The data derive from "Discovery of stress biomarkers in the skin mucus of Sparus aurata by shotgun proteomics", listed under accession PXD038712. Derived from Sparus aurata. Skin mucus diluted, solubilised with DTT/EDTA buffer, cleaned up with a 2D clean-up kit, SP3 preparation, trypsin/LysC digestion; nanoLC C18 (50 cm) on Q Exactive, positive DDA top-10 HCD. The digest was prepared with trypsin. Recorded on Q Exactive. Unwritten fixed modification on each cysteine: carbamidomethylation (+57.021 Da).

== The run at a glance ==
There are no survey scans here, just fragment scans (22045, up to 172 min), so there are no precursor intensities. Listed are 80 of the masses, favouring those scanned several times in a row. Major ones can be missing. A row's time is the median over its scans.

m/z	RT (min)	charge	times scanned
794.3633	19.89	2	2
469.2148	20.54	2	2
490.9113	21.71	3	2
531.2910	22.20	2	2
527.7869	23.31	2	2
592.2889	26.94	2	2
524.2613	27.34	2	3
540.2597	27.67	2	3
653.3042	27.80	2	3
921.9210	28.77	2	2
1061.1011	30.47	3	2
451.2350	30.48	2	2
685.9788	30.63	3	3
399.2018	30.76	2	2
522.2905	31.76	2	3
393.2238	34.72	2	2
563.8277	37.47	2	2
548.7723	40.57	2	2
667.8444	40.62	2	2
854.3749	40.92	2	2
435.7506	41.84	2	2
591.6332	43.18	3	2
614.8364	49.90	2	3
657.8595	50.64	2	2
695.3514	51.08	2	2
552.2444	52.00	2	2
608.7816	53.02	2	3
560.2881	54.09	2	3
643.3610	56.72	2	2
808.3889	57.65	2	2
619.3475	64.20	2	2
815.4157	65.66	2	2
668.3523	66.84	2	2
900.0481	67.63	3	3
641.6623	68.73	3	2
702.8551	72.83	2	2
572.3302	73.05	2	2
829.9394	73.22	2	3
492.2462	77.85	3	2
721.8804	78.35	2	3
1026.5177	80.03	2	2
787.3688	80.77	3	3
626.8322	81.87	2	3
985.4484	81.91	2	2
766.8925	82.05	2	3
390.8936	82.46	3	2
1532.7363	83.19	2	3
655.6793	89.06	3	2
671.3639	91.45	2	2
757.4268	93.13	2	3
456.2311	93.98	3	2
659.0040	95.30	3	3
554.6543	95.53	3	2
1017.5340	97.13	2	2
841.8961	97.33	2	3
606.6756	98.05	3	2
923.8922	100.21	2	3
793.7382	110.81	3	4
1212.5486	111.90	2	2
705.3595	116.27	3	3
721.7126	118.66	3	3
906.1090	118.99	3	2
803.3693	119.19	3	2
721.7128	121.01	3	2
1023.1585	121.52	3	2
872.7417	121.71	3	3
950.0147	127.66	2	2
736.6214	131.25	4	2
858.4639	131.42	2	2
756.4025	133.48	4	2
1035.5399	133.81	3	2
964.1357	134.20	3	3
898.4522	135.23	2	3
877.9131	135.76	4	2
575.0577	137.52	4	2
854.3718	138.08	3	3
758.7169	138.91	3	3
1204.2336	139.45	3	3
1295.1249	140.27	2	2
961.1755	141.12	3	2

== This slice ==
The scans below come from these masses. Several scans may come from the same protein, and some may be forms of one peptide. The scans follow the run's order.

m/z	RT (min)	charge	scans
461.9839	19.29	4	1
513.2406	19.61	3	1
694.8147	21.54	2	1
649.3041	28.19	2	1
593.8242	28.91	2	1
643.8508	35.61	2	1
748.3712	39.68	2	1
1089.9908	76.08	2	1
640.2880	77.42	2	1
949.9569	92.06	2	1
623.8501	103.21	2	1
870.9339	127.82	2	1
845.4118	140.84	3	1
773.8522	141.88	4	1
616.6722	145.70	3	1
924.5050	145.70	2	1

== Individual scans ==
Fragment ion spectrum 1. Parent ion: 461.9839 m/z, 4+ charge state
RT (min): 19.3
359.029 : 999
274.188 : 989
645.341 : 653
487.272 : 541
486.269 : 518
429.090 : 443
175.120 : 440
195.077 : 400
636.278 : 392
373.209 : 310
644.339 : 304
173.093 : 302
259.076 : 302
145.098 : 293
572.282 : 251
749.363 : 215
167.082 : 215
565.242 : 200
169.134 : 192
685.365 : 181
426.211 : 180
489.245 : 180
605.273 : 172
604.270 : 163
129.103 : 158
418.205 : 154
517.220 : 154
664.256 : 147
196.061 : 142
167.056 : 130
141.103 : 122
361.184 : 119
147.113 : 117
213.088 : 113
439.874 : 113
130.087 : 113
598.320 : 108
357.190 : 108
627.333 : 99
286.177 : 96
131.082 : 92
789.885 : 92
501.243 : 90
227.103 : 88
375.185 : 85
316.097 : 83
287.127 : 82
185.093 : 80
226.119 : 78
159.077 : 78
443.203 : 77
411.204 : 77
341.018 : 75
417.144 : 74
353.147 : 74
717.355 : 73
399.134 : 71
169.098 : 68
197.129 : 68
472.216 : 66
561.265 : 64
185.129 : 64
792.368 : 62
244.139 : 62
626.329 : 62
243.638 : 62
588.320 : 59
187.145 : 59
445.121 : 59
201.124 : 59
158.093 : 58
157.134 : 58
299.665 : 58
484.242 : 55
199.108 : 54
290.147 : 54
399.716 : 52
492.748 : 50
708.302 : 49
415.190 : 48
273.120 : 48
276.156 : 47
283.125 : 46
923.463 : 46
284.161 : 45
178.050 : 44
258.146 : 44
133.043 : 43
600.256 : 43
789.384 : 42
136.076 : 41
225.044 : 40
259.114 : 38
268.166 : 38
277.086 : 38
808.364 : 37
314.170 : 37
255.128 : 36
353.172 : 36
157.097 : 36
Peak annotations: y(1) +K at 147.113 | y(2) +E at 276.156 | y(3) +P at 373.209 | y(5) +PQ at 598.320 | y(5)++ at 299.665 | y(8) +HST at 923.463 | y(14)++ at 789.384 | b(2) +AP at 169.098 | b(3) +V at 268.166 | y(1)-H2O at 129.103 | y(1)-NH3 at 130.087 | y(2)-H2O at 258.146 | y(4)-NH3 at 484.242 | a(2) at 141.103
Interpretation: APVSTTEHVHSTPQPEK
Conf.: high, 90%
Also possible: n/a
Protein: 5'-(N(7)-methylguanosine 5'-triphospho)-[mRNA] hydrolase (DCP1A, A0A671VZC5)
Probable co-eluting peptide: RAECM(+15.99)LDQADR (3+), giving y(1) at 175.120 | y(2) at 290.147 | b(3) at 357.190 | y(3) at 361.184 | y(4) at 489.245 | b(4) at 517.220 | y(5) at 604.270 | b(5) at 664.256 | y(6) at 717.355

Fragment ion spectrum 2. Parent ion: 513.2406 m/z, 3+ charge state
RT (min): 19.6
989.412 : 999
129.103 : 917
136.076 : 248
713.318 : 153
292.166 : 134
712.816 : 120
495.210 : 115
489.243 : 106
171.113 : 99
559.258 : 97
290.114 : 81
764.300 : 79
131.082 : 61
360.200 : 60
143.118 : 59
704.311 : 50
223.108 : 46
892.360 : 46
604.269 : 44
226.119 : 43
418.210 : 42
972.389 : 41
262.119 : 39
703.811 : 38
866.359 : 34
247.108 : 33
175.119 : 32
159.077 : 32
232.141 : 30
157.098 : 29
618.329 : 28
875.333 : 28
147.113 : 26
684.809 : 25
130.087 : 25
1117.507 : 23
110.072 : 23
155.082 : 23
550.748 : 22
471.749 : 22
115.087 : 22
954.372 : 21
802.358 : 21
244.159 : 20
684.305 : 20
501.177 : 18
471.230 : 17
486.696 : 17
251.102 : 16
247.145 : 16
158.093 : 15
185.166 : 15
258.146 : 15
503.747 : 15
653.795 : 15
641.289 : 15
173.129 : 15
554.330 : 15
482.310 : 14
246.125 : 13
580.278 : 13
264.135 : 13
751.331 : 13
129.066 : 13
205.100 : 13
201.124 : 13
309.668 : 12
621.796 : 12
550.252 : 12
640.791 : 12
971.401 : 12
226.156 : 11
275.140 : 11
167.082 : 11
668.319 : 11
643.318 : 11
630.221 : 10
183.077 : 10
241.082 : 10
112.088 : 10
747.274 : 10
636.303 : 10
Peak annotations: y(1) +R at 175.119 | y(2) +G at 232.141 | y(3) +Q at 360.200 | y(4) +E at 489.243 | y(5) +D at 604.269 | y(6) +C at 764.300 | y(7) +Q at 892.360 | y(8) +P at 989.412 | y(8)++ at 495.210 | y(9) +K at 1117.507 | y(9)++ at 559.258 | y(10)++ +Y at 640.791 | y(11)++ +S at 684.305 | y(12)++ +G at 712.816 | b(2) +IG at 171.113 | b(3) +S at 258.146 | b(11)++ at 653.795 | y(1)-NH3 at 158.093 | y(4)-H2O at 471.230 | y(6)-NH3 at 747.274 | y(7)-NH3 at 875.333 | y(8)-H2O at 971.401 | y(8)-NH3 at 972.389 | y(8)-NH3++ at 486.696 | y(9)-H2O++ at 550.252 | y(9)-NH3++ at 550.748 | y(12)-H2O++ at 703.811 | a(2) at 143.118 | internal SY-CO at 223.108 | internal PQ at 226.119 | internal KP at 226.156 | internal SY at 251.102 | internal YK at 292.166 | internal PQCD at 501.177 | internal PQCDE at 630.221 | imm. R-NH3 at 112.088 | imm. Y at 136.076 | y(10)++ iso1 at 641.289 | y(11)++ iso1 at 684.809 | y(12)-H2O++ iso1 at 704.311 | y(12)++ iso1 at 713.318
Interpretation: IGSYKPQCDEQGR
Conf.: very high, 99%
Also possible: n/a
Protein: CD74 molecule, major histocompatibility complex, class II invariant chain a (cd74a, A0A671WL77)

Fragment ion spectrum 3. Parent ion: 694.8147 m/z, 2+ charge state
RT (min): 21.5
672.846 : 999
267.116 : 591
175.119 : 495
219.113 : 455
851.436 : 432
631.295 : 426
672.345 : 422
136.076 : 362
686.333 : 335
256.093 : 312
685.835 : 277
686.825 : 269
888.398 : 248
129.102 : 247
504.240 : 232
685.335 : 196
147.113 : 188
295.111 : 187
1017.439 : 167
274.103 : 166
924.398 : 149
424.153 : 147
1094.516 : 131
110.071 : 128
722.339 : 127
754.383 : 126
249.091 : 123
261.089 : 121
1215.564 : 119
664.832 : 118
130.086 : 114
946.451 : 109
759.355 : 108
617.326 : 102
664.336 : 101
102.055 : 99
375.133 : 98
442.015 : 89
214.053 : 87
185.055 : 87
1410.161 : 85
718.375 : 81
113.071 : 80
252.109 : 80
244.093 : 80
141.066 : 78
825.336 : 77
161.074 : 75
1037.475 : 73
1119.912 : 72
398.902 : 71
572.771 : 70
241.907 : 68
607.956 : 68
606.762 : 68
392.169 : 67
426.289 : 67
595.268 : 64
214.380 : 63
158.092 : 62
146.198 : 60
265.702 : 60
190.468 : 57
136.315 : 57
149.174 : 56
Peak annotations: y(1) +K at 147.113 | y(4) +NNE at 504.240 | y(5) +L at 617.326 | y(6) +H at 754.383 | y(7) +P at 851.436 | y(9) +EN at 1094.516 | b(2) +YM at 295.111 | b(3) +E at 424.153 | y(1)-H2O at 129.102 | y(1)-NH3 at 130.086 | a(2) at 267.116 | internal MEN at 375.133 | imm. E at 102.055 | imm. H at 110.071 | imm. Y at 136.076
Interpretation: YMENPHLNNEK
Conf.: very high, 99%
Also possible: n/a
Protein: Methyltransferase-like protein 27 (LOC115591624, A0A671UQD7)

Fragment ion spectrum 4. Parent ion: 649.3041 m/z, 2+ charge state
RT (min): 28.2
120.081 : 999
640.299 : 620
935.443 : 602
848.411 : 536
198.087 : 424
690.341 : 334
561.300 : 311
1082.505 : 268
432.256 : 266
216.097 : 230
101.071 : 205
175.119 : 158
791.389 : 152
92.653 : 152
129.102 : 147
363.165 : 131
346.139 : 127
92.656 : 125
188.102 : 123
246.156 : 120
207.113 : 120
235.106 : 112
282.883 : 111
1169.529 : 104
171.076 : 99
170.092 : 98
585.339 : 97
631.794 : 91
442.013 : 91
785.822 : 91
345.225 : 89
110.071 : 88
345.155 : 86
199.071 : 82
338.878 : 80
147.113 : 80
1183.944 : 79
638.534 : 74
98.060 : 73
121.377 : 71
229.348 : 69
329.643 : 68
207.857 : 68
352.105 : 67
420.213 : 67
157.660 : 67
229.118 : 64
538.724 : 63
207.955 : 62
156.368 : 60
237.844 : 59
Peak annotations: y(1) +R at 175.119 | y(2) +A at 246.156 | y(3) +V at 345.225 | y(4) +S at 432.256 | y(5) +E at 561.300 | y(6) +E at 690.341 | y(7) +T at 791.389 | y(8) +G at 848.411 | y(9) +S at 935.443 | y(10) +F at 1082.505 | b(2) +QS at 216.097 | b(3) +F at 363.165 | b(2)-H2O at 198.087 | b(2)-NH3 at 199.071 | b(3)-H2O at 345.155 | b(3)-NH3 at 346.139 | a(1) at 101.071 | a(2) at 188.102 | precursor-H2O++ at 640.299 | internal SF-CO at 207.113 | internal SF at 235.106 | imm. F at 120.081
Interpretation: QSFSGTEESVAR
Conf.: very high, 99%
Also possible: n/a
Protein: Beta/gamma crystallin 'Greek key' domain-containing protein (A0A671WJC7)

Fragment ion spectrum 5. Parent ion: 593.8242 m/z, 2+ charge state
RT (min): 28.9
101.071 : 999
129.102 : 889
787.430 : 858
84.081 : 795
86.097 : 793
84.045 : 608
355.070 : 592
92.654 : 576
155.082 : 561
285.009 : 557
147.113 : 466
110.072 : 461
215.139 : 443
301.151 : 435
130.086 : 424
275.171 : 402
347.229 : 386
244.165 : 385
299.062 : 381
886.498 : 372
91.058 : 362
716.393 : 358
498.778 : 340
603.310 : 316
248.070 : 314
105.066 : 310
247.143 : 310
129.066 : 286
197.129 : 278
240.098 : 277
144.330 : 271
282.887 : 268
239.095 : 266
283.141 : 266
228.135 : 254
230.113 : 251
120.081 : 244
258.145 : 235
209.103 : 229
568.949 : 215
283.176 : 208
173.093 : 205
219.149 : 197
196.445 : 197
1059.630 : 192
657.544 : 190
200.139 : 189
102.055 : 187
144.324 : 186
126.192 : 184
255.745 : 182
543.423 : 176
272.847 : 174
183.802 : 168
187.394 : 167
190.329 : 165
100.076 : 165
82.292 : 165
Peak annotations: y(1) +K at 147.113 | y(2) +Q at 275.171 | y(5) +DNV at 603.310 | y(6) +L at 716.393 | y(7) +A at 787.430 | y(8) +V at 886.498 | b(2) +AT at 173.093 | b(3) +Q at 301.151 | y(1)-H2O at 129.102 | y(1)-NH3 at 130.086 | y(2)-NH3 at 258.145 | y(9)-H2O++ at 498.778 | b(2)-H2O at 155.082 | b(3)-H2O at 283.141 | imm. Q-NH3 at 84.045 | imm. K-NH3 at 84.081 | imm. L/I at 86.097 | imm. Q at 101.071
Interpretation: ATQVALDNVQK
Conf.: very high, 99%
Also possible: n/a
Protein: Aminopeptidase (erap2, A0A671VS60)

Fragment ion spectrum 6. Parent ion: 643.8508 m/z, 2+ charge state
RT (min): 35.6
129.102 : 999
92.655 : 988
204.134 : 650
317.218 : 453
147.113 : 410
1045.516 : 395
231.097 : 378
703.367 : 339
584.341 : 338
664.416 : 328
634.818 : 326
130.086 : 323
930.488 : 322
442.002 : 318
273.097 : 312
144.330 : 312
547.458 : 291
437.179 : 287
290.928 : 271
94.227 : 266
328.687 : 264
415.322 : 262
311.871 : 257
Peak annotations: y(1) +K at 147.113 | y(2) +G at 204.134 | y(3) +L at 317.218 | y(6) +EQE at 703.367 | y(8) +QV at 930.488 | y(9) +D at 1045.516 | b(5) at 584.341 | y(1)-H2O at 129.102 | y(1)-NH3 at 130.086
Interpretation: KLDQVEQELGK
Conf.: very high, 99%
Also possible: n/a
Protein: ATP synthase peripheral stalk subunit OSCP, mitochondrial (ATP5O, A0A0F6MX75)

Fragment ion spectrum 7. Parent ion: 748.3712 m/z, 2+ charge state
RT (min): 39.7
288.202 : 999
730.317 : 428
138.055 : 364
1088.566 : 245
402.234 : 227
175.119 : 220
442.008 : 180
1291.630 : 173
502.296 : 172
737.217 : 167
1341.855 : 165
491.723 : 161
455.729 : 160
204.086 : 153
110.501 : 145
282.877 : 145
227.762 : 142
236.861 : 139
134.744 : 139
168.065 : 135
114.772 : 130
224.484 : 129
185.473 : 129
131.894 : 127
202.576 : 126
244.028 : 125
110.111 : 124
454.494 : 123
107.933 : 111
Peak annotations: none
Interpretation: unidentified

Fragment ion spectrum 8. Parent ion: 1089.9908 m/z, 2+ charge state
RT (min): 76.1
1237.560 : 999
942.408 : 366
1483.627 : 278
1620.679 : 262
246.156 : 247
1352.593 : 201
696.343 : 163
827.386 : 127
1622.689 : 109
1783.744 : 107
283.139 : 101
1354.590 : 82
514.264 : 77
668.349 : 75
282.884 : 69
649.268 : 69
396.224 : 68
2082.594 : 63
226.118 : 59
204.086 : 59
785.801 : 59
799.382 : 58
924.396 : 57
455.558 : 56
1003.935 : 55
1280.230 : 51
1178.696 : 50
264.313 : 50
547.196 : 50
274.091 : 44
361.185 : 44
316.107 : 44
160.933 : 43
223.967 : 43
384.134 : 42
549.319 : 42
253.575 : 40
Peak annotations: y(2) +AR at 246.156 | y(3) +D at 361.185 | y(5) +QC at 649.268 | y(11) at 1237.560 | y(12) +D at 1352.593 | y(13) +M at 1483.627 | y(14) +H at 1620.679 | y(15) +Y at 1783.744 | b(3) +GPQ at 283.139 | b(4) +L at 396.224 | b(6) +YH at 696.343 | b(7) +M at 827.386 | b(8) +D at 942.408 | y(17)-H2O++ at 1003.935 | b(8)-H2O at 924.396 | a(6) at 668.349 | internal PQ at 226.118 | internal HMD at 384.134 | internal YHMD at 547.196
Interpretation: GPQLYHMDPSGTFVQCDAR
Conf.: very high, 99%
Also possible: n/a
Protein: Proteasome subunit alpha type (PSMA5, A0A2R2YUM3)

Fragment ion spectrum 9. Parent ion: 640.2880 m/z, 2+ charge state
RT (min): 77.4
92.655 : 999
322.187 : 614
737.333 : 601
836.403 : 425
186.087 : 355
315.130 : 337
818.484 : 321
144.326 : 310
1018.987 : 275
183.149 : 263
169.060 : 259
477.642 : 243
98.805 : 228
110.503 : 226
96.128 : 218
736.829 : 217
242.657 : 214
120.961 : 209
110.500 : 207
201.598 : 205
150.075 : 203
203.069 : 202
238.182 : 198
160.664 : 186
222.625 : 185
Peak annotations: y(2) +FR at 322.187 | y(5) +WND at 737.333 | y(6) +V at 836.403 | b(2) +AN at 186.087 | b(3) +E at 315.130 | b(2)-NH3 at 169.060
Interpretation: ANEEVWNDFR
Conf.: very high, 99%
Also possible: n/a
Protein: Methionine aminopeptidase 2 (METAP2, A0A671WX45)

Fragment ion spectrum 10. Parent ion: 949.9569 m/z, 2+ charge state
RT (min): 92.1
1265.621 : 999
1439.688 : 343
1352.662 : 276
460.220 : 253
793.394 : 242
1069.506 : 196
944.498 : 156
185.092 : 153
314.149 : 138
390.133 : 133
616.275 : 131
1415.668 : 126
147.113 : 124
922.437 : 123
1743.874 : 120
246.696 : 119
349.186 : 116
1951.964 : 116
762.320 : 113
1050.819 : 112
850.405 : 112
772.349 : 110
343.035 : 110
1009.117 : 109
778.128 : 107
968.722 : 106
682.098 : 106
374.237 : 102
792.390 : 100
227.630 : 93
Peak annotations: y(7) at 793.394 | y(8) +E at 922.437 | y(9) +F at 1069.506 | y(11) +PV at 1265.621 | y(12) +S at 1352.662 | y(13) +S at 1439.688 | b(2) +PS at 185.092 | b(4) +FQ at 460.220 | b(3)-H2O at 314.149 | b(6)-H2O at 616.275
Interpretation: PSFQSSPVFEGVYNNAR
Conf.: high, 90%
Also possible: n/a
Protein: Ataxin-2-like protein (LOC115571262, A0A671YLL6)

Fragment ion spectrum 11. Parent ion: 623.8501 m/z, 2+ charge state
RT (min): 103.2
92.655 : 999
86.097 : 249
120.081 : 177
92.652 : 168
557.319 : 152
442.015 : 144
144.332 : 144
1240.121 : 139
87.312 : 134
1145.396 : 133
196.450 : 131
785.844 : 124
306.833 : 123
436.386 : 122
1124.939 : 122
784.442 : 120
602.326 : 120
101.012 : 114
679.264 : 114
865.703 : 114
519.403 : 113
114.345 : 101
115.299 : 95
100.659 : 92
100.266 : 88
Peak annotations: y(4) at 557.319 | y(6) +QV at 784.442 | imm. L/I at 86.097 | imm. F at 120.081
Interpretation: FTTLQVWPVR
Conf.: low, 60%
Also possible: n/a
Protein: H(+)-transporting two-sector ATPase (ATP6V1A, A0A671TRX5), if the peptide is right

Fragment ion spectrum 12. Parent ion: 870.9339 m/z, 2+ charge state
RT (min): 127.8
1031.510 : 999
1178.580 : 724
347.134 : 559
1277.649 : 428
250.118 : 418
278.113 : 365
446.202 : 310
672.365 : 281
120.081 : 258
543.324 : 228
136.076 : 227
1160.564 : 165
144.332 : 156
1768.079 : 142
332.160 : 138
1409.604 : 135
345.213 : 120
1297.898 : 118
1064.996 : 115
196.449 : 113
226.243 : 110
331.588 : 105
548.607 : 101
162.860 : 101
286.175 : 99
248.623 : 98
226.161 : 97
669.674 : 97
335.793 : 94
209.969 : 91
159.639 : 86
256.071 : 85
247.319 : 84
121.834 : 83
Peak annotations: y(5) at 543.324 | y(6) +E at 672.365 | y(9) +PFD at 1031.510 | y(10) +F at 1178.580 | y(11) +V at 1277.649 | b(2) +NY at 278.113 | y(10)-H2O at 1160.564 | b(3)-H2O at 347.134 | b(4)-H2O at 446.202 | a(2) at 250.118 | internal SVV at 286.175 | imm. F at 120.081 | imm. Y at 136.076
Interpretation: NYSVVFPFDEPLASR
Conf.: high, 90%
Also possible: n/a
Protein: Sarcosine dehydrogenase, mitochondrial (SARDH, A0A671X3W7)

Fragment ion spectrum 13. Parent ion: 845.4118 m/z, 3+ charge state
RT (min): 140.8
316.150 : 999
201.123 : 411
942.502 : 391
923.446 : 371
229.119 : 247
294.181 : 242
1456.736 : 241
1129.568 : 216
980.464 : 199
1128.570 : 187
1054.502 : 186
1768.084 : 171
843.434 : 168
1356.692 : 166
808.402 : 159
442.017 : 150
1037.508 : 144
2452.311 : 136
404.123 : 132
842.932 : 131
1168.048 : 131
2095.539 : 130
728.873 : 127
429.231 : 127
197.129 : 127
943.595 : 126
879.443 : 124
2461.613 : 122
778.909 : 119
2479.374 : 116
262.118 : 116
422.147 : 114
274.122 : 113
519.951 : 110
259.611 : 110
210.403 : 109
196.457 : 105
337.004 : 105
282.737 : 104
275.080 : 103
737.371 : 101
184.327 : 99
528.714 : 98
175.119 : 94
Peak annotations: y(2) +FK at 294.181 | y(7) at 942.502 | y(9) +AD at 1128.570 | y(12) +TNL at 1456.736 | y(12)++ at 728.873 | y(14)++ +EV at 842.932 | b(2) +SL at 201.123 | b(3) +D at 316.150 | b(4) +L at 429.231 | internal NCE at 404.123 | internal FNC at 422.147 | y(14)++ iso1 at 843.434 | y(9) iso1 at 1129.568
Interpretation: SLDLFNCEVTNLADYRESIFK
Conf.: high, 90%
Also possible: n/a
Protein: Acidic leucine-rich nuclear phosphoprotein 32 family member (LOC115590221, A0A671UQS4)
Probable co-eluting peptide: LCYVALDFEQEMGTAASSSSLEK (3+), giving b(2) at 274.122 | y(7) at 737.371 | y(8) at 808.402 | y(9) at 879.443 | y(11) at 1037.508

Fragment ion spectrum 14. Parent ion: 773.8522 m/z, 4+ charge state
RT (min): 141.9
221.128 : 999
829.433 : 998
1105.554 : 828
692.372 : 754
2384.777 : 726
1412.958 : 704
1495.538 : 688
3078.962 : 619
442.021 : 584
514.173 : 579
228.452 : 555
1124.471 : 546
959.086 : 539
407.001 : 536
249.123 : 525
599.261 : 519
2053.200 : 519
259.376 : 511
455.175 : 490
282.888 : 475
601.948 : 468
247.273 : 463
Peak annotations: y(5) at 692.372 | y(6) +H at 829.433 | y(8) +FE at 1105.554 | b(2) +FT at 249.123 | a(2) at 221.128 | internal DCTH at 514.173
Interpretation: FTLDCTHPVEDGIMDAANFEHFLQER
Conf.: low, 60%
Also possible: n/a
Protein: Large ribosomal subunit protein eL22 (A0A671VHW6), if the peptide is right

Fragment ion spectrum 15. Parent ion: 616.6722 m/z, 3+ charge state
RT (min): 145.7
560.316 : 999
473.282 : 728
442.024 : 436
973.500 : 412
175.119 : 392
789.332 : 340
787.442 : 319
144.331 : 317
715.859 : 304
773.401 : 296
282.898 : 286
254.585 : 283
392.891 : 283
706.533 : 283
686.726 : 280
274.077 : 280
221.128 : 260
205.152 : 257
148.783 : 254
Peak annotations: y(1) +R at 175.119 | y(4) +GLQ at 473.282 | y(5) +S at 560.316 | y(7) +NI at 787.442 | y(9) +GE at 973.500 | a(2) at 221.128
Interpretation: FTLITWIGENISGLQR
Conf.: high, 90%
Also possible: n/a
Protein: Coactosin-like protein (COTL1, A0A671UQZ4)

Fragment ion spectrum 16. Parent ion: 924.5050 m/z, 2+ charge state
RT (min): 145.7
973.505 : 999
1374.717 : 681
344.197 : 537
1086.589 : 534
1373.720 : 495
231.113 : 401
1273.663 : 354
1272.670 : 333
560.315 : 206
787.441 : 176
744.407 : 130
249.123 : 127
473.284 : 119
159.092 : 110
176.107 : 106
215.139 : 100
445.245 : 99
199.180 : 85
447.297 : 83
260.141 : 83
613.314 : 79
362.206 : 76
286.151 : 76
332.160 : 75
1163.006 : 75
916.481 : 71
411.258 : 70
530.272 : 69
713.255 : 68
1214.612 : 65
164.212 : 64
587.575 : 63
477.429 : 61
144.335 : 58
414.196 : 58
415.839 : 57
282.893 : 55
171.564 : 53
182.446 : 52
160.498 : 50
Same neutral mass as scan 15, at another charge and at about the same time. Recurring here: scan 15's y(4), y(5), y(7) and y(9).
Peak annotations: y(4) at 473.284 | y(5) +S at 560.315 | y(7) +NI at 787.441 | y(8) +E at 916.481 | y(9) +G at 973.505 | y(10) +I at 1086.589 | y(11) +W at 1272.670 | y(12) +T at 1373.720 | b(2) +FT at 249.123 | b(3) +L at 362.206 | y(2)-NH3 at 286.151 | b(2)-H2O at 231.113 | b(3)-H2O at 344.197 | b(6)-H2O at 744.407 | internal TL at 215.139 | internal IGEN at 414.196 | imm. W at 159.092 | y(11) iso1 at 1273.663 | y(12) iso1 at 1374.717
Interpretation: FTLITWIGENISGLQR
Conf.: very high, 99%
Also possible: n/a
Protein: Coactosin-like protein (COTL1, A0A671UQZ4)

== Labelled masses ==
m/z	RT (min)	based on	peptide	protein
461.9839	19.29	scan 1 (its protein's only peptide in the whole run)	APVSTTEHVHSTPQPEK	DCP1A (rests on one peptide)
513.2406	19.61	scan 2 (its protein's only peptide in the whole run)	IGSYKPQCDEQGR	cd74a (rests on one peptide)
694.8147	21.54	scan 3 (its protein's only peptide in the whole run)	YMENPHLNNEK	Methyltransferase-like protein 27 (A0A671UQD7) (rests on one peptide)
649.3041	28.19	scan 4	QSFSGTEESVAR	Beta/gamma crystallin 'Greek key' domain-containing protein (A0A671WJC7)
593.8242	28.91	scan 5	ATQVALDNVQK	erap2
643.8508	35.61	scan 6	KLDQVEQELGK	ATP5O
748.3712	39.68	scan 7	unknown	-
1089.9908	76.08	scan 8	GPQLYHMDPSGTFVQCDAR	PSMA5
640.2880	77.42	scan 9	ANEEVWNDFR	METAP2
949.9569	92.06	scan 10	PSFQSSPVFEGVYNNAR	Ataxin-2-like protein (A0A671YLL6)
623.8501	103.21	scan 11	FTTLQVWPVR (uncertain)	ATP6V1A, if the peptide is right
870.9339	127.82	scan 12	NYSVVFPFDEPLASR	SARDH
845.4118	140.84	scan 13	SLDLFNCEVTNLADYRESIFK	Acidic leucine-rich nuclear phosphoprotein 32 family member (A0A671UQS4)
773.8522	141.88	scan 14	FTLDCTHPVEDGIMDAANFEHFLQER (uncertain)	Large ribosomal subunit protein eL22 (A0A671VHW6), if the peptide is right
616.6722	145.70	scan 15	FTLITWIGENISGLQR	COTL1
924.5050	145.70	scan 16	FTLITWIGENISGLQR	COTL1